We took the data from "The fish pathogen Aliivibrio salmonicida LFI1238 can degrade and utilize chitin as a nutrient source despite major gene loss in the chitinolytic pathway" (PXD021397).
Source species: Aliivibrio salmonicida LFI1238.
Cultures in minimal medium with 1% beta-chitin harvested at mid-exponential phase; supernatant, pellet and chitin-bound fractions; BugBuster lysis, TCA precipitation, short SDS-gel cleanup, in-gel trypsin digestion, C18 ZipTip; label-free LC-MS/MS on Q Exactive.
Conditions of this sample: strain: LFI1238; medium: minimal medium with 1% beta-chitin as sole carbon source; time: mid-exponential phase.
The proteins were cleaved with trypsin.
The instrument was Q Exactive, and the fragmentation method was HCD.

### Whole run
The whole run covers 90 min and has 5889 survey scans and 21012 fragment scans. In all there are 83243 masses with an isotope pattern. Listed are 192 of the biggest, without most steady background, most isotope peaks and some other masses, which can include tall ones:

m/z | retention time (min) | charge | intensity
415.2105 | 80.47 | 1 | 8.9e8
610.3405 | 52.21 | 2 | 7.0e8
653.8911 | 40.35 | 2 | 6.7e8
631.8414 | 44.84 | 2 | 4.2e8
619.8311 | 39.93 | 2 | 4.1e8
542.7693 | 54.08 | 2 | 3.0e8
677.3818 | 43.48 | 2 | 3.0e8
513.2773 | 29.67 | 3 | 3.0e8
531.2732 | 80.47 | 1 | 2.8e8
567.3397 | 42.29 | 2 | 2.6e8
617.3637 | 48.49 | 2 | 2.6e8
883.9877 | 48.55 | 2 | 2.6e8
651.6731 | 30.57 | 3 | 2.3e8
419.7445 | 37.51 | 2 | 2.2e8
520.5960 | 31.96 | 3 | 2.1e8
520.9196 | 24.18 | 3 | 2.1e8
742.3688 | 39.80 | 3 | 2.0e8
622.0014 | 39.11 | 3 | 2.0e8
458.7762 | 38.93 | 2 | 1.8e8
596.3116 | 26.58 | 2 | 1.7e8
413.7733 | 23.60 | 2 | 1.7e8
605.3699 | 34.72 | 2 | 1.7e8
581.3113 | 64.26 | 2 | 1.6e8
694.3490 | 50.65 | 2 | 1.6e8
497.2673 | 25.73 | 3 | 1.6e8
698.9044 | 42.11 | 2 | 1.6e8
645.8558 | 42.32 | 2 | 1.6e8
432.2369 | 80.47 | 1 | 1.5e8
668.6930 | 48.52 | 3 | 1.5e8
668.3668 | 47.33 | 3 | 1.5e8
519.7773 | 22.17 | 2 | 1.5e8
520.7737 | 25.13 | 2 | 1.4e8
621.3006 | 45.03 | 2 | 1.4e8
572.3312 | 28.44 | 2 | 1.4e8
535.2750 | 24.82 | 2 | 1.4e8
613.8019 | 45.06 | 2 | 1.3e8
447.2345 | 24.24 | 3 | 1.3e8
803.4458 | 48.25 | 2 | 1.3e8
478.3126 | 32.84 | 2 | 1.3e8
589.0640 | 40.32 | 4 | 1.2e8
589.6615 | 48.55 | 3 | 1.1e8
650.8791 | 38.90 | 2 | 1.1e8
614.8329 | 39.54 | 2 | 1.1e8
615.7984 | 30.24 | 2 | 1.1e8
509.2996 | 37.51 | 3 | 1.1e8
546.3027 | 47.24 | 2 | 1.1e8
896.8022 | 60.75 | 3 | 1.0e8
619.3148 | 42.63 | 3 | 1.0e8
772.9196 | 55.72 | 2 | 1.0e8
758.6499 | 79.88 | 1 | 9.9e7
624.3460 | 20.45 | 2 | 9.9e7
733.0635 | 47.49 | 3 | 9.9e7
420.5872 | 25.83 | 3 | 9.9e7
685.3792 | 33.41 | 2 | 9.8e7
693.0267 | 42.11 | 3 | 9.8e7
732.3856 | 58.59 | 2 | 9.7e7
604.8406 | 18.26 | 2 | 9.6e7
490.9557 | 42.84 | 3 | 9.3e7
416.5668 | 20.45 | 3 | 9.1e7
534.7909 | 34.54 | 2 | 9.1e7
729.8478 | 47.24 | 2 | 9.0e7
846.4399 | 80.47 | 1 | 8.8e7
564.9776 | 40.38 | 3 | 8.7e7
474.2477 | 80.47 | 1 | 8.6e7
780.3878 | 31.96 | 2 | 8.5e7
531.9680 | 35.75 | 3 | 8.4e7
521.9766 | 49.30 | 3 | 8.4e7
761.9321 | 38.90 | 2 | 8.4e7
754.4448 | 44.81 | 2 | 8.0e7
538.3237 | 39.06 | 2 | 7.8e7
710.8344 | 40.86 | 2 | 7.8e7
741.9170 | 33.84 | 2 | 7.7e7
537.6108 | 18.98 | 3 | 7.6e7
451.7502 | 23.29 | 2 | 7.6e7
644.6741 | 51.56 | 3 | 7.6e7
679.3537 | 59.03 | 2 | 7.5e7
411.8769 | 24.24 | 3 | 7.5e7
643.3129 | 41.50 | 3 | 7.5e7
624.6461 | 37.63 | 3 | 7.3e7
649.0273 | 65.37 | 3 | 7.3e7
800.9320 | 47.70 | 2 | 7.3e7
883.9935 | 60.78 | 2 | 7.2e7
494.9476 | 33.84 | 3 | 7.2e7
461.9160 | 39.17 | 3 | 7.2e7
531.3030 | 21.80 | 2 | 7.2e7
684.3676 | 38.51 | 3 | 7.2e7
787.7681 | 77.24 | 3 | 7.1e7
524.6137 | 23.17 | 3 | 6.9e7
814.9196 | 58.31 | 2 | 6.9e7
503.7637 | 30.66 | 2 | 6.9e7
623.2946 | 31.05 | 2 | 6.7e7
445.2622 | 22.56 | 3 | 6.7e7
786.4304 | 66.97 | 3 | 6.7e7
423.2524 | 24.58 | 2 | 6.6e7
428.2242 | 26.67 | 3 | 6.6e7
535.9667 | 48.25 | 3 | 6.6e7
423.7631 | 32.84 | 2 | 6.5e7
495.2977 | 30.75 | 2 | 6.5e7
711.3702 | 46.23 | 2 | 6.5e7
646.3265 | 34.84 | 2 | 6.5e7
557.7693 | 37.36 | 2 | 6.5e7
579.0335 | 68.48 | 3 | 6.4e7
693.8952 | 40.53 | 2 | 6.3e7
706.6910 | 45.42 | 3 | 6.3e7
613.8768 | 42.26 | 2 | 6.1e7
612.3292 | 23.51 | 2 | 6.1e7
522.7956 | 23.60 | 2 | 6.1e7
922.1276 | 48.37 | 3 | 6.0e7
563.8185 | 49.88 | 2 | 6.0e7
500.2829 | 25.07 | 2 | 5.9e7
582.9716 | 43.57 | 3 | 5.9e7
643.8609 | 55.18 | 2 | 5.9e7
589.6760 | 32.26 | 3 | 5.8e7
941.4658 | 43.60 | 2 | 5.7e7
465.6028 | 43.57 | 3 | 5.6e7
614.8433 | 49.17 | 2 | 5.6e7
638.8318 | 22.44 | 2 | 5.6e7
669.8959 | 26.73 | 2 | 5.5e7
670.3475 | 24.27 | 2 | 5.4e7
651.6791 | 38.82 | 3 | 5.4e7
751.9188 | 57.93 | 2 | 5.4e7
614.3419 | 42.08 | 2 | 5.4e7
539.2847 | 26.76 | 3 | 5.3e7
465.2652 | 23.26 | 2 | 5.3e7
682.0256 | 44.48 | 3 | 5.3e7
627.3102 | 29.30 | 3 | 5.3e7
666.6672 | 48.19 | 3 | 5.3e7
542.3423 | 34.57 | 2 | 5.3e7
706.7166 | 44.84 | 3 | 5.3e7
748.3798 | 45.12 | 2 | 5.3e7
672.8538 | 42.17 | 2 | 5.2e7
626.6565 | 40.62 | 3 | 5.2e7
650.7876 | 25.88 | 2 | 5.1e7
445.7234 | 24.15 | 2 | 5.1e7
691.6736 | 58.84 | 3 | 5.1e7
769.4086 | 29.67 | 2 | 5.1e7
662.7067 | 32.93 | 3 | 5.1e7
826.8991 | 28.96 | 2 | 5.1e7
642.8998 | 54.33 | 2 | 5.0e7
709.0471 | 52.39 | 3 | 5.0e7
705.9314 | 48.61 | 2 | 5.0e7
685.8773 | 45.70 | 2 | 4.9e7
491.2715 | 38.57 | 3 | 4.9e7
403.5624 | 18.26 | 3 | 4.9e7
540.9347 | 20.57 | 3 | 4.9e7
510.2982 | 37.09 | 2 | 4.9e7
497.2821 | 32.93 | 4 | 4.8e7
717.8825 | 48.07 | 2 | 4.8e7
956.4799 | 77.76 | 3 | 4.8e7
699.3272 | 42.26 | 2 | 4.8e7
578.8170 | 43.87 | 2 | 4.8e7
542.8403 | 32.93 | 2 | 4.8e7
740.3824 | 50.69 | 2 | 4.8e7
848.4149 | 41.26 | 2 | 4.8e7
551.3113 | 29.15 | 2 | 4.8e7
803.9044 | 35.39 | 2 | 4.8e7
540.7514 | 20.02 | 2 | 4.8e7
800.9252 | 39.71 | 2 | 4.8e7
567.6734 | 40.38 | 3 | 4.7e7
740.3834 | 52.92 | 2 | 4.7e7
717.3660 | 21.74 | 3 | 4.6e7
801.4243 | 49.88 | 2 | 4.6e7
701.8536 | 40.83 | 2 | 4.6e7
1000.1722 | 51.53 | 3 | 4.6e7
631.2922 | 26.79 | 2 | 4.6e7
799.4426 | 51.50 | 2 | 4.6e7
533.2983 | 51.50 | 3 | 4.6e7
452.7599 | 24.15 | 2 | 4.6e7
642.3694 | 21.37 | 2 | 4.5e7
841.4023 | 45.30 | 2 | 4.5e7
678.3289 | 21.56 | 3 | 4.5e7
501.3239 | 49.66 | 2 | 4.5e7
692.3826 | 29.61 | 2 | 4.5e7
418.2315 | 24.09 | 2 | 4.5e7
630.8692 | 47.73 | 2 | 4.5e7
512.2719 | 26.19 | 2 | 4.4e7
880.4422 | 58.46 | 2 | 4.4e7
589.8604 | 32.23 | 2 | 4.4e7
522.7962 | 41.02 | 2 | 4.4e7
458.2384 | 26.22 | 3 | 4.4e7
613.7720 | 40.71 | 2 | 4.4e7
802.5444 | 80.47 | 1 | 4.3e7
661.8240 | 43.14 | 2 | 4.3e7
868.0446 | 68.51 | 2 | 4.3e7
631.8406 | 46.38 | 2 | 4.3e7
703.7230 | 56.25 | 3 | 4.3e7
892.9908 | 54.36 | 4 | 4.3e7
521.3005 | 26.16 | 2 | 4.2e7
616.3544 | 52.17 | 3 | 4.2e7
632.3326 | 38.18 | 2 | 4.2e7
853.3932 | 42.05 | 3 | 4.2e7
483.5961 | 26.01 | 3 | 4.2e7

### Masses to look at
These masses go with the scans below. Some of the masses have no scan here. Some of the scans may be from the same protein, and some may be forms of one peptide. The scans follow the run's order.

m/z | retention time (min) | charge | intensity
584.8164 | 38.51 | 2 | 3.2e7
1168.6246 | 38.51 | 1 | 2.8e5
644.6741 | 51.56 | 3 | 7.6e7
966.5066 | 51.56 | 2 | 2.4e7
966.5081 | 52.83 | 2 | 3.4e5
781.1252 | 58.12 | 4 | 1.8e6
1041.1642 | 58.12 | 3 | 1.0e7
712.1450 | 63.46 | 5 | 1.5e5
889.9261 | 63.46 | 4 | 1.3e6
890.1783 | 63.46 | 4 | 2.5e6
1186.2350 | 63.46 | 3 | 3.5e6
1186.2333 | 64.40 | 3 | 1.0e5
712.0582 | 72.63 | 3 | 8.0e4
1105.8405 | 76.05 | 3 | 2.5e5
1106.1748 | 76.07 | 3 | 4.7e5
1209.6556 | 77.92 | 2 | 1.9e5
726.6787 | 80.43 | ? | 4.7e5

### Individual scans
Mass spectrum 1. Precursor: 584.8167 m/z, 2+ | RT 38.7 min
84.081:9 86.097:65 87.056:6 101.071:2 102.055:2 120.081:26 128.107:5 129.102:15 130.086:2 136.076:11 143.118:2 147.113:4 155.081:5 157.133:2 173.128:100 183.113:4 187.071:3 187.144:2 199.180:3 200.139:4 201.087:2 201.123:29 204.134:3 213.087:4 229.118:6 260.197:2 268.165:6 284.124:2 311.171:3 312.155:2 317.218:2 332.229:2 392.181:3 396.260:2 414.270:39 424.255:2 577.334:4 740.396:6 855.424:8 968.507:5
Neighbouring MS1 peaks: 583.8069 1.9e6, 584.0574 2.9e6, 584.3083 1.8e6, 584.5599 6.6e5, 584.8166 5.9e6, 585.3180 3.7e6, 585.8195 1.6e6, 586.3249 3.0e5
Rank 1: SIIDYYPGLK
How sure: high, 99%
Not ruled out: nothing close
From: Extracellular protein (VSAL_II0252, B6EQM9)
Interpreted peaks:
147.113,y1
260.197,y2
317.218,y3
414.270,y4
577.334,y5
740.396,y6
855.424,y7
968.507,y8
201.123,b2
129.102,y1-H2O
130.086,y1-NH3
396.260,y4-H2O
183.113,b2-H2O
173.128,a2
155.081,internal PG
229.118,internal ID
268.165,internal PGL
392.181,internal IDY
84.081,Imm-K-NH3
86.097,Imm-L/I
136.076,Imm-Y

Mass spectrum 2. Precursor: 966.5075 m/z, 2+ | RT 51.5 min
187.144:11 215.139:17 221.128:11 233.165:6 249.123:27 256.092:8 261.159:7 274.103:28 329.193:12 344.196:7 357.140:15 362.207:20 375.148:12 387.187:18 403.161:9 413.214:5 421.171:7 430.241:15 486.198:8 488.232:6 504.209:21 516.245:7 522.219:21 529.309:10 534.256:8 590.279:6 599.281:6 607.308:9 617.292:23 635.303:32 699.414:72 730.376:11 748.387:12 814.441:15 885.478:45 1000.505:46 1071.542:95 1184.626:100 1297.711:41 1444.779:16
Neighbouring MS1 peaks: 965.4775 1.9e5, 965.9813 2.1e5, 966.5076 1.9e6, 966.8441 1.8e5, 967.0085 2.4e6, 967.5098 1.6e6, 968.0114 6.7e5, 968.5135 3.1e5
Rank 1: ITGDTFIIADADGLVTGPR
How sure: high, 99%
Not ruled out: nothing close
From: Extracellular protein (VSAL_II0252, B6EQM9)
Interpreted peaks:
329.193,y3
430.241,y4
529.309,y5
699.414,y7
814.441,y8
885.478,y9
1000.505,y10
1071.542,y11
1184.626,y12
1297.711,y13
1444.779,y14
215.139,b2
387.187,b4
488.232,b5
635.303,b6
748.387,b7
413.214,y4-NH3
617.292,b6-H2O
730.376,b7-H2O
187.144,a2
607.308,a6
221.128,internal TF-CO
233.165,internal FI-CO
249.123,internal TF
256.092,internal TGD-H2O
261.159,internal FI
274.103,internal TGD
344.196,internal TFI-H2O
362.207,internal TFI
375.148,internal TGDT
421.171,internal GDTF

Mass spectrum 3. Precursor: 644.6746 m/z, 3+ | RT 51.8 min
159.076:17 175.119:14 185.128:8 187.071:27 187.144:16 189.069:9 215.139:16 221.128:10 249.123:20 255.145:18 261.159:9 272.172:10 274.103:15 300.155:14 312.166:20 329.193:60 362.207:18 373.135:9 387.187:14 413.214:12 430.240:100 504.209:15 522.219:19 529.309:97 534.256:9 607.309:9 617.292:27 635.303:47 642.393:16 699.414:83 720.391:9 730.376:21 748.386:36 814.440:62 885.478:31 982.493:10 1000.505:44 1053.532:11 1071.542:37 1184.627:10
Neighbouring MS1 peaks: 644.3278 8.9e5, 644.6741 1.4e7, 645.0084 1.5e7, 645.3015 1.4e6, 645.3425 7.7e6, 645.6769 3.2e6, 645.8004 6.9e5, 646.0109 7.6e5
The same neutral mass as scan 2, at another charge and at about the same time. The peaks in common include that scan's y4, y5, y7, y8, y9, y10, y11 and y12.
Rank 1: ITGDTFIIADADGLVTGPR
How sure: high, 99%
Not ruled out: nothing close
From: Extracellular protein (VSAL_II0252, B6EQM9)
Interpreted peaks:
175.119,y1
272.172,y2
329.193,y3
430.240,y4
529.309,y5
642.393,y6
699.414,y7
814.440,y8
885.478,y9
1000.505,y10
1071.542,y11
1184.627,y12
215.139,b2
387.187,b4
635.303,b6
748.386,b7
255.145,y2-NH3
312.166,y3-NH3
413.214,y4-NH3
982.493,y10-H2O
1053.532,y11-H2O
617.292,b6-H2O
730.376,b7-H2O
187.144,a2
607.309,a6
720.391,a7
159.076,internal TG
185.128,internal IA
187.071,internal AD
221.128,internal TF-CO
249.123,internal TF
261.159,internal FI
274.103,internal TGD
300.155,internal IAD
362.207,internal TFI
373.135,internal ADAD

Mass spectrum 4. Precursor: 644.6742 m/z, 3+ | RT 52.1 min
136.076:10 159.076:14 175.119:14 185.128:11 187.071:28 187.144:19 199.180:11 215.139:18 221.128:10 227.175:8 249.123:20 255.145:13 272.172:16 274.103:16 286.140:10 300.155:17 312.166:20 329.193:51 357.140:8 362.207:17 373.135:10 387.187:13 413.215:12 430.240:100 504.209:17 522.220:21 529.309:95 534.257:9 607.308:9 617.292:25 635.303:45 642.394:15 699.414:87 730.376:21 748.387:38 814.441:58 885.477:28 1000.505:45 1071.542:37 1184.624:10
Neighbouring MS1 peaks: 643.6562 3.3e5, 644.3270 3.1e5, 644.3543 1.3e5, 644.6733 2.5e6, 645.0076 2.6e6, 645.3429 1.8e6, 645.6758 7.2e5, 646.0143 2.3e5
The same neutral mass as scan 2, at another charge. The peaks in common include that scan's y4, y5, y7, y8, y9, y10, y11 and y12.
Rank 1: ITGDTFIIADADGLVTGPR
How sure: high, 99%
Not ruled out: nothing close
From: Extracellular protein (VSAL_II0252, B6EQM9)
Interpreted peaks:
175.119,y1
272.172,y2
329.193,y3
430.240,y4
529.309,y5
642.394,y6
699.414,y7
814.441,y8
885.477,y9
1000.505,y10
1071.542,y11
1184.624,y12
215.139,b2
387.187,b4
635.303,b6
748.387,b7
255.145,y2-NH3
312.166,y3-NH3
413.215,y4-NH3
617.292,b6-H2O
730.376,b7-H2O
187.144,a2
607.308,a6
159.076,internal TG
185.128,internal IA
187.071,internal AD
199.180,internal II-CO
221.128,internal TF-CO
227.175,internal II
249.123,internal TF
274.103,internal TGD
286.140,internal DGL
300.155,internal IAD
362.207,internal TFI
373.135,internal ADAD

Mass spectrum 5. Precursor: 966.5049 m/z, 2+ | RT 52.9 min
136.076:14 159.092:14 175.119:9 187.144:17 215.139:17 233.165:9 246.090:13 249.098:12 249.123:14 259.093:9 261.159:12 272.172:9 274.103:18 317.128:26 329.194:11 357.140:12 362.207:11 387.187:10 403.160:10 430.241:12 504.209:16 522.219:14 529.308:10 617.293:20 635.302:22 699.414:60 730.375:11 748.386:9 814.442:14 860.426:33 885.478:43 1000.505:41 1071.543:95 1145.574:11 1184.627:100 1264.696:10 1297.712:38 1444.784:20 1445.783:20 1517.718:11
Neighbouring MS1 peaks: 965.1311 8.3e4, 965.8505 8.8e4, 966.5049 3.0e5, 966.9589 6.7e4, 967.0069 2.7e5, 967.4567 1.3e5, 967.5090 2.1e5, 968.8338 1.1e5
Same precursor as scan 2. Shared peaks include that scan's y7, y8, y9, y10, y11, y12, y13 and y14.
Rank 1: ITGDTFIIADADGLVTGPR
How sure: high, 99%
Not ruled out: nothing close
From: Extracellular protein (VSAL_II0252, B6EQM9)
Interpreted peaks:
175.119,y1
272.172,y2
329.194,y3
430.241,y4
529.308,y5
699.414,y7
814.442,y8
885.478,y9
1000.505,y10
1071.543,y11
1184.627,y12
1297.712,y13
1444.784,y14
215.139,b2
387.187,b4
635.302,b6
748.386,b7
617.293,b6-H2O
730.375,b7-H2O
187.144,a2
233.165,internal FI-CO
249.123,internal TF
261.159,internal FI
274.103,internal TGD
362.207,internal TFI
1445.783,y14 isotope
Probable co-eluting peptide: MNAVWDAWVPEGYAPAR, charge 2, m/z 966.96; its peaks: b2 246.090, b3 317.128, y8 860.426, y10 1145.574, y13 1517.718

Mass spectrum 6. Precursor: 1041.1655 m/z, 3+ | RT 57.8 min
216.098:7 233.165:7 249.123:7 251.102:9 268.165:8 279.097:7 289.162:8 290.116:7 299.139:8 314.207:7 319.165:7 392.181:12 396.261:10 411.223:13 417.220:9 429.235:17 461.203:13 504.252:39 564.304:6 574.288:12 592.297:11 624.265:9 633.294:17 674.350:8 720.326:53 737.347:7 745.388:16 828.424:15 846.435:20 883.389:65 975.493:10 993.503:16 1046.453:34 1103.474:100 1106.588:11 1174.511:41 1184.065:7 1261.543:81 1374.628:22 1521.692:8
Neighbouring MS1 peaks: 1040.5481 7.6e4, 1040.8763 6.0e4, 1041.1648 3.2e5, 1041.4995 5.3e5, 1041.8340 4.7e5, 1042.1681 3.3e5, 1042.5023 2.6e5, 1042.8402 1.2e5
Rank 1: SIIDYYPGLKDYATFISAGYYSESQNR
How sure: high, 99%
Not ruled out: nothing close
From: Extracellular protein (VSAL_II0252, B6EQM9)
Interpreted peaks:
289.162,y2
417.220,y3
504.252,y4
633.294,y5
720.326,y6
883.389,y7
1046.453,y8
1103.474,y9
1174.511,y10
1261.543,y11
1374.628,y12
1521.692,y13
1184.065,y21 2+
314.207,b3
429.235,b4
592.297,b5
411.223,b4-H2O
574.288,b5-H2O
737.347,b6-H2O
564.304,a5
216.098,internal SQ
249.123,internal TF
251.102,internal YS
268.165,internal PGL
279.097,internal DY
392.181,internal IDY
396.261,internal PGLK
674.350,internal PGLKDY

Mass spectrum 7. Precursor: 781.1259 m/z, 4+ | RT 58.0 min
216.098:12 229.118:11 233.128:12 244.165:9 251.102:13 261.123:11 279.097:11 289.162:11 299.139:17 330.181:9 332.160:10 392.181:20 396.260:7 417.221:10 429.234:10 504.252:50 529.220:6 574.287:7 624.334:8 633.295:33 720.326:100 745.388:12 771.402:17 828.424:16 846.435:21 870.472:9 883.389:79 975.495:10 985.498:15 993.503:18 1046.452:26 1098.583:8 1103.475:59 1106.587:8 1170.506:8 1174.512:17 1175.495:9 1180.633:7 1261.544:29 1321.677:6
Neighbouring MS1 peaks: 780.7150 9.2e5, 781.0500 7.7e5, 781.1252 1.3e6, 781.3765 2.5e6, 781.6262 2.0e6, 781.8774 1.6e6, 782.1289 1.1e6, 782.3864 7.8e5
Same neutral mass as scan 6, in a different charge state and at about the same time. Recurring here: that scan's y4, y5, y6, y7, y8, y9, y10 and y11.
Rank 1: SIIDYYPGLKDYATFISAGYYSESQNR
How sure: fairly high, 90%
Not ruled out: nothing close
From: Extracellular protein (VSAL_II0252, B6EQM9)
Interpreted peaks:
289.162,y2
417.221,y3
504.252,y4
633.295,y5
720.326,y6
883.389,y7
1046.452,y8
1103.475,y9
1174.512,y10
1261.544,y11
429.234,b4
574.287,b5-H2O
216.098,internal SQ
229.118,internal ID
233.128,internal YP-CO
251.102,internal YS
261.123,internal YP
279.097,internal DY
392.181,internal IDY
396.260,internal PGLK

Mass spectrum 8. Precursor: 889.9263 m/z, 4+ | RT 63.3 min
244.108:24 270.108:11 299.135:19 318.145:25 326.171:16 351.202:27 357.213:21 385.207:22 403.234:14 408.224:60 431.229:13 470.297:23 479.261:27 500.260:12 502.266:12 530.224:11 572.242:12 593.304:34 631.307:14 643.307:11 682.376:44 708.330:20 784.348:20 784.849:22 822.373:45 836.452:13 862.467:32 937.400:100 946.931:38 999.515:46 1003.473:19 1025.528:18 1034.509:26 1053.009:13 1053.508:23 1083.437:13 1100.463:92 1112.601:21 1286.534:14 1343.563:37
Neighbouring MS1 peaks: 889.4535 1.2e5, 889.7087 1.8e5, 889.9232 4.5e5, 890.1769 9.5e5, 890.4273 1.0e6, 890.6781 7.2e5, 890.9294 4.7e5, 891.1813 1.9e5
Rank 1: LKDLPDPGYIAESLSQTINSAGWYDNDNAGFGK
How sure: high, 99%
Not ruled out: nothing close
From: Extracellular protein (VSAL_II0252, B6EQM9)
Interpreted peaks:
351.202,y3
408.224,y4
479.261,y5
593.304,y6
708.330,y7
822.373,y8
937.400,y9
1100.463,y10
1286.534,y11
1343.563,y12
357.213,b3
470.297,b4
682.376,b6
836.452,b8
999.515,b9
500.260,b9 2+
1112.601,b10
1083.437,y10-NH3
244.108,internal GW
270.108,internal DPG
318.145,internal PGY
326.171,internal DLP
431.229,internal PGYI
502.266,internal PGYIA
530.224,internal PDPGY
631.307,internal PGYIAE
643.307,internal PDPGYI

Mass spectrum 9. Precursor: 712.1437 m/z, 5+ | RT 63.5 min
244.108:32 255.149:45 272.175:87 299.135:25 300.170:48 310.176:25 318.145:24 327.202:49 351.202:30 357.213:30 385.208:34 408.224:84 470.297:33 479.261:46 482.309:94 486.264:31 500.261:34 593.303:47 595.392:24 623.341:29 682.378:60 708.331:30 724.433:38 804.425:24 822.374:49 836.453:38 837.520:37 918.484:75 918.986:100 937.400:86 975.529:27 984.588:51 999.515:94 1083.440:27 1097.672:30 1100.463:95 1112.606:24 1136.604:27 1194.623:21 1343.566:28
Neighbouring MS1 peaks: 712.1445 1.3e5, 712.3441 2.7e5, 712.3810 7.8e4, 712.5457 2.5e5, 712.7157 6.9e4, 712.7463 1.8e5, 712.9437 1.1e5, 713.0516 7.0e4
Same neutral mass as scan 8, at another charge and at about the same time. The peaks in common include that scan's y4, y5, y6, y7, y8, y9, y10 and y12.
Rank 1: LKDLPDPGYIAESLSQTINSAGWYDNDNAGFGK
How sure: fairly high, 90%
Not ruled out: nothing close
From: Extracellular protein (VSAL_II0252, B6EQM9)
Interpreted peaks:
351.202,y3
408.224,y4
479.261,y5
593.303,y6
708.331,y7
822.374,y8
937.400,y9
1100.463,y10
1343.566,y12
357.213,b3
470.297,b4
682.378,b6
836.453,b8
999.515,b9
500.261,b9 2+
1112.606,b10
1083.440,y10-NH3
244.108,internal GW
318.145,internal PGY

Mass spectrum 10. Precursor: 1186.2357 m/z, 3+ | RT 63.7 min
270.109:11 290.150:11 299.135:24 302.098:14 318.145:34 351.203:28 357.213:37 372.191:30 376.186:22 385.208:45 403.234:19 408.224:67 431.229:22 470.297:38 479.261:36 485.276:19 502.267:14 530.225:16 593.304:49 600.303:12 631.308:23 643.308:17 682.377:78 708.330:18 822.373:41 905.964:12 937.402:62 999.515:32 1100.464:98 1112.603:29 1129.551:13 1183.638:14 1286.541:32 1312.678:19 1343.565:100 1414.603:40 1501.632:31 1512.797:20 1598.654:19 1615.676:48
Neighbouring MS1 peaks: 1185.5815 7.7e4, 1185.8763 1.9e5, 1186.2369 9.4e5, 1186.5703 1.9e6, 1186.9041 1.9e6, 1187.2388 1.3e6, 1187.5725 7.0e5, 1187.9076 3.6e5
Same neutral mass as scan 9, in a different charge state and at about the same time. The peaks in common include that scan's y4, y5, y6, y7, y8, y9, y10 and y12.
Rank 1: LKDLPDPGYIAESLSQTINSAGWYDNDNAGFGK
How sure: high, 99%
Not ruled out: nothing close
From: Extracellular protein (VSAL_II0252, B6EQM9)
Interpreted peaks:
351.203,y3
408.224,y4
479.261,y5
593.304,y6
708.330,y7
822.373,y8
937.402,y9
1100.464,y10
1286.541,y11
1343.565,y12
1414.603,y13
1501.632,y14
1615.676,y15
357.213,b3
470.297,b4
682.377,b6
999.515,b9
1112.603,b10
1183.638,b11
1312.678,b12
1512.797,b14
1598.654,y15-NH3
905.964,b17-H2O 2+
270.109,internal DPG
318.145,internal PGY
431.229,internal PGYI
502.267,internal PGYIA
530.225,internal PDPGY
631.308,internal PGYIAE
643.308,internal PDPGYI

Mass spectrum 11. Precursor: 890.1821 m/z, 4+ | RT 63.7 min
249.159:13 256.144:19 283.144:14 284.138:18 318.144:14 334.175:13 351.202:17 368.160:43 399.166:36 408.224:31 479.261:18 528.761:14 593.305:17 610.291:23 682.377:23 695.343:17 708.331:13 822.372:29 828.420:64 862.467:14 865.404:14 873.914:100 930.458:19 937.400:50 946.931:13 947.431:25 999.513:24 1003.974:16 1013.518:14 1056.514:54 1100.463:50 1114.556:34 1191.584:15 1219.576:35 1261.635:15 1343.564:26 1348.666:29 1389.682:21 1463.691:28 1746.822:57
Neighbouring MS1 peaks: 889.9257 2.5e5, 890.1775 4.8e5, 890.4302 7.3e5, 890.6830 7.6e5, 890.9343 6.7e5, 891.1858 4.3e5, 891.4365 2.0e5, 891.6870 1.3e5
Rank 1: LKDLPDPGYIAESLSQTINSAGWYDNDNAGFGK picked at isotope +1
How sure: fairly high, 85%
Not ruled out: nothing close
From: Extracellular protein (VSAL_II0252, B6EQM9)
Interpreted peaks:
351.202,y3
408.224,y4
479.261,y5
593.305,y6
708.331,y7
822.372,y8
937.400,y9
1100.463,y10
1343.564,y12
682.377,b6
999.513,b9
334.175,y3-NH3
318.144,internal PGY

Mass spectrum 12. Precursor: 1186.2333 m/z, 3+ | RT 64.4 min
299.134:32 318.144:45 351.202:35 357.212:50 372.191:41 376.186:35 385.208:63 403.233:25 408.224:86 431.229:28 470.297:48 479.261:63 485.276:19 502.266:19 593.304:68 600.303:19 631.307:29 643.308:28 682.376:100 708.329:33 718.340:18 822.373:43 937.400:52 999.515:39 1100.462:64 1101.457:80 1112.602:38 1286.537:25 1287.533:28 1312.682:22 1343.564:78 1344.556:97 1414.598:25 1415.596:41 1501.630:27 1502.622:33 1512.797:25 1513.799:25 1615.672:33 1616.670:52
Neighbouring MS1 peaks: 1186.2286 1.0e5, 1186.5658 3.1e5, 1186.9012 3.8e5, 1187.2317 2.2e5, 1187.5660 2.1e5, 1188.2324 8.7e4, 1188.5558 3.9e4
The same neutral mass as scan 8, at another charge. Shared peaks include that scan's y5, y6, y7, y8, y9, y10, y11 and y12.
Rank 1: LKDLPDPGYIAESLSQTINSAGWYDNDNAGFGK
How sure: high, 99%
Not ruled out: nothing close
From: Extracellular protein (VSAL_II0252, B6EQM9)
Interpreted peaks:
351.202,y3
408.224,y4
479.261,y5
593.304,y6
708.329,y7
822.373,y8
937.400,y9
1100.462,y10
1286.537,y11
1343.564,y12
1414.598,y13
1501.630,y14
1615.672,y15
357.212,b3
470.297,b4
682.376,b6
999.515,b9
1112.602,b10
1312.682,b12
1512.797,b14
318.144,internal PGY
431.229,internal PGYI
502.266,internal PGYIA
631.307,internal PGYIAE
643.308,internal PDPGYI
1101.457,y10 isotope
1287.533,y11 isotope
1344.556,y12 isotope
1415.596,y13 isotope
1502.622,y14 isotope
1513.799,b14 isotope
1616.670,y15 isotope

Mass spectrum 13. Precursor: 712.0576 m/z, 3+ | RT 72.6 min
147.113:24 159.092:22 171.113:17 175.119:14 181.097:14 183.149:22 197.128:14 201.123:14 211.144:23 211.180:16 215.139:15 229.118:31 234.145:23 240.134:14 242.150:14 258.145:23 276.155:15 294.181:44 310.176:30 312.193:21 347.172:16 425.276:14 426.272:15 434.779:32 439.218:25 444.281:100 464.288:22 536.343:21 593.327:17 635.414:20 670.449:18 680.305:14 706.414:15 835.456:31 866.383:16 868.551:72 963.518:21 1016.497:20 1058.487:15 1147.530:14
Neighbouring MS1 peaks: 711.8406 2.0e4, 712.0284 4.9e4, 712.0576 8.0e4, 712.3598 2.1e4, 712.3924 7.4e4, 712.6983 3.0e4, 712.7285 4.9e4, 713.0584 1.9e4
Rank 1: FAQAFDWSTIVPTLLPLSK
How sure: fairly high, 90%
Not ruled out: nothing close
From: Extracellular protein (VSAL_II0252, B6EQM9)
Interpreted peaks:
147.113,y1
234.145,y2
444.281,y4
670.449,y6
868.551,y8
434.779,y8 2+
347.172,b3
680.305,b6
866.383,b7
426.272,y4-H2O
294.181,internal PTL-H2O
312.193,internal PTL
425.276,internal PTLL
635.414,internal PTLLPL
159.092,Imm-W

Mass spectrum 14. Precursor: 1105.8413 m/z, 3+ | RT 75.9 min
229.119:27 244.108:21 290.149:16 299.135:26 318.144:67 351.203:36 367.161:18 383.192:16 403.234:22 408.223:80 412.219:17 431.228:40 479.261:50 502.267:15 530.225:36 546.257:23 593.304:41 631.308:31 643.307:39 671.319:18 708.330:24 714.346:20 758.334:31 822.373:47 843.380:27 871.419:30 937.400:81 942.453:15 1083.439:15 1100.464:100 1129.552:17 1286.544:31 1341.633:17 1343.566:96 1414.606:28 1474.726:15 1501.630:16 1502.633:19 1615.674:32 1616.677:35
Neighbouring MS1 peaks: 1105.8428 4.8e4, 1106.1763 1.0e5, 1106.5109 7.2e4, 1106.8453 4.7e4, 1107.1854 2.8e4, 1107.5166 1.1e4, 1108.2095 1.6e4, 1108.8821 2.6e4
Compared with scan 8, this peptide measures about 241.17 Da lighter. The peaks in common include scan 8's y5, y6, y7, y8, y9, y10, y11 and y12. Shifted by that mass: that scan's b4 to 229.119 (b2 here), b9 to 758.334 (b7 here), b10 to 871.419 (b8 here).
Rank 1: DLPDPGYIAESLSQTINSAGWYDNDNAGFGK
How sure: high, 99%
Not ruled out: nothing close
From: Extracellular protein (VSAL_II0252, B6EQM9)
Interpreted peaks:
351.203,y3
408.223,y4
479.261,y5
593.304,y6
708.330,y7
822.373,y8
937.400,y9
1100.464,y10
1286.544,y11
1343.566,y12
1414.606,y13
1501.630,y14
1615.674,y15
229.119,b2
758.334,b7
871.419,b8
942.453,b9
1083.439,y10-NH3
244.108,internal GW
318.144,internal PGY
367.161,internal PDPG
431.228,internal PGYI
502.267,internal PGYIA
530.225,internal PDPGY
631.308,internal PGYIAE
643.307,internal PDPGYI
1502.633,y14 isotope
1616.677,y15 isotope

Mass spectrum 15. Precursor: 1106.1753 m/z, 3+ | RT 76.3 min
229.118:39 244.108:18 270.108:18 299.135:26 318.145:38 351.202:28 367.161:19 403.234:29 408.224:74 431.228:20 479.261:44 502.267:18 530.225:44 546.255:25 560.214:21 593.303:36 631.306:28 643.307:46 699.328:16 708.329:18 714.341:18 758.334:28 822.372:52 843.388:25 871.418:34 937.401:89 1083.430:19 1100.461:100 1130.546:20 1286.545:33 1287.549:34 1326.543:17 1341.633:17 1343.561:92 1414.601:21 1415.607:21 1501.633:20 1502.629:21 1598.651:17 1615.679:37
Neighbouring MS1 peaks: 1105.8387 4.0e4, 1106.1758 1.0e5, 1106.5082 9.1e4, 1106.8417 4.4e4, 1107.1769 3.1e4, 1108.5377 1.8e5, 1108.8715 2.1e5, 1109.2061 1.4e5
Rank 1: DLPDPGYIAESLSQTINSAGWYDNDNAGFGK picked at isotope +1
How sure: high, 98%
Not ruled out: nothing close
From: Extracellular protein (VSAL_II0252, B6EQM9)
Interpreted peaks:
351.202,y3
408.224,y4
479.261,y5
593.303,y6
708.329,y7
822.372,y8
937.401,y9
1100.461,y10
1286.545,y11
1343.561,y12
1414.601,y13
1501.633,y14
1615.679,y15
229.118,b2
758.334,b7
871.418,b8
1083.430,y10-NH3
1326.543,y12-NH3
1598.651,y15-NH3
244.108,internal GW
270.108,internal DPG
318.145,internal PGY
367.161,internal PDPG
431.228,internal PGYI
502.267,internal PGYIA
530.225,internal PDPGY
631.306,internal PGYIAE
643.307,internal PDPGYI
1287.549,y11 isotope
1415.607,y13 isotope
1502.629,y14 isotope

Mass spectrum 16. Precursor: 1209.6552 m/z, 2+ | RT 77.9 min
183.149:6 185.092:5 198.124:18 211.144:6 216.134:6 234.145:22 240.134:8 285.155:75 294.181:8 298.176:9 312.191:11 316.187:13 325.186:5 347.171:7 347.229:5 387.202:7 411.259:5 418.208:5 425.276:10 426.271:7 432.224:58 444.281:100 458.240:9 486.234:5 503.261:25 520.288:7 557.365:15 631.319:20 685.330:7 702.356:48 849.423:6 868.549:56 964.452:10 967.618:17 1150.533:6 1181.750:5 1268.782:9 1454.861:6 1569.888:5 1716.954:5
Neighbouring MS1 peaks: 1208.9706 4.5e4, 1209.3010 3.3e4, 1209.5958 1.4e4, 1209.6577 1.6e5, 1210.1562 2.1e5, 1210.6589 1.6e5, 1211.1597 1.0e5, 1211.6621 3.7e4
Against scan 13, the neutral mass is about 284.14 Da heavier. The peaks in common include scan 13's y2, y4 and y8. Moved by the same mass: that scan's b3 to 631.319 (b5 here), b6 to 964.452 (b8 here), b7 to 1150.533 (b9 here).
Rank 1: [+57.0215]-INFAQAFDWSTIVPTLLPLSK
How sure: medium, 75%
Not ruled out: nothing close
From: Extracellular protein (VSAL_II0252, B6EQM9), if the peptide is right
Interpreted peaks:
234.145,y2
347.229,y3
444.281,y4
557.365,y5
868.549,y8
967.618,y9
1181.750,y11
1268.782,y12
1454.861,y13
1569.888,y14
1716.954,y15
285.155,b2
432.224,b3
503.261,b4
631.319,b5
702.356,b6
849.423,b7
964.452,b8
1150.533,b9
216.134,y2-H2O
426.271,y4-H2O
486.234,b4-NH3
685.330,b6-NH3
183.149,internal LP-CO
211.144,internal LP
294.181,internal PTL-H2O
298.176,internal VPT
312.191,internal PTL
347.171,internal FAQ
411.259,internal TIVP
418.208,internal FAQA
425.276,internal PTLL

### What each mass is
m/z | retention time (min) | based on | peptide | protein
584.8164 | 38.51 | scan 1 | SIIDYYPGLK | Extracellular protein (B6EQM9)
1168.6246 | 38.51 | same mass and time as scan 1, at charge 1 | SIIDYYPGLK | Extracellular protein (B6EQM9)
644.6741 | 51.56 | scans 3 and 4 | ITGDTFIIADADGLVTGPR | Extracellular protein (B6EQM9)
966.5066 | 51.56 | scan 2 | ITGDTFIIADADGLVTGPR | Extracellular protein (B6EQM9)
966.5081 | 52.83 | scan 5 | ITGDTFIIADADGLVTGPR | Extracellular protein (B6EQM9)
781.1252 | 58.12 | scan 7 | SIIDYYPGLKDYATFISAGYYSESQNR | Extracellular protein (B6EQM9)
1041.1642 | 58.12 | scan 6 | SIIDYYPGLKDYATFISAGYYSESQNR | Extracellular protein (B6EQM9)
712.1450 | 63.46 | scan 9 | LKDLPDPGYIAESLSQTINSAGWYDNDNAGFGK | Extracellular protein (B6EQM9)
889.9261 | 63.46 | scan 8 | LKDLPDPGYIAESLSQTINSAGWYDNDNAGFGK | Extracellular protein (B6EQM9)
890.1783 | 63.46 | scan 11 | LKDLPDPGYIAESLSQTINSAGWYDNDNAGFGK picked at isotope +1 | Extracellular protein (B6EQM9)
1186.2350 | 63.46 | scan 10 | LKDLPDPGYIAESLSQTINSAGWYDNDNAGFGK | Extracellular protein (B6EQM9)
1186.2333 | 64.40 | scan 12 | LKDLPDPGYIAESLSQTINSAGWYDNDNAGFGK | Extracellular protein (B6EQM9)
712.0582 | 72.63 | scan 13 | FAQAFDWSTIVPTLLPLSK | Extracellular protein (B6EQM9)
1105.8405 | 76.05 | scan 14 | DLPDPGYIAESLSQTINSAGWYDNDNAGFGK | Extracellular protein (B6EQM9)
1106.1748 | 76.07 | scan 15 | DLPDPGYIAESLSQTINSAGWYDNDNAGFGK picked at isotope +1 | Extracellular protein (B6EQM9)
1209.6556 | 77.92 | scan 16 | [+57.0215]-INFAQAFDWSTIVPTLLPLSK (uncertain) | Extracellular protein (B6EQM9), if the peptide is right
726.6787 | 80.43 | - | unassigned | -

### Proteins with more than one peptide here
- Scans 1, 2, 3, 4, 5, 6, 7, 8, 9, 10, 11, 12, 13, 14 and 15: 6 peptides of Extracellular protein (VSAL_II0252, B6EQM9). These scans cover residues 200-297 of its 434 residues. Scan 16 may belong here too.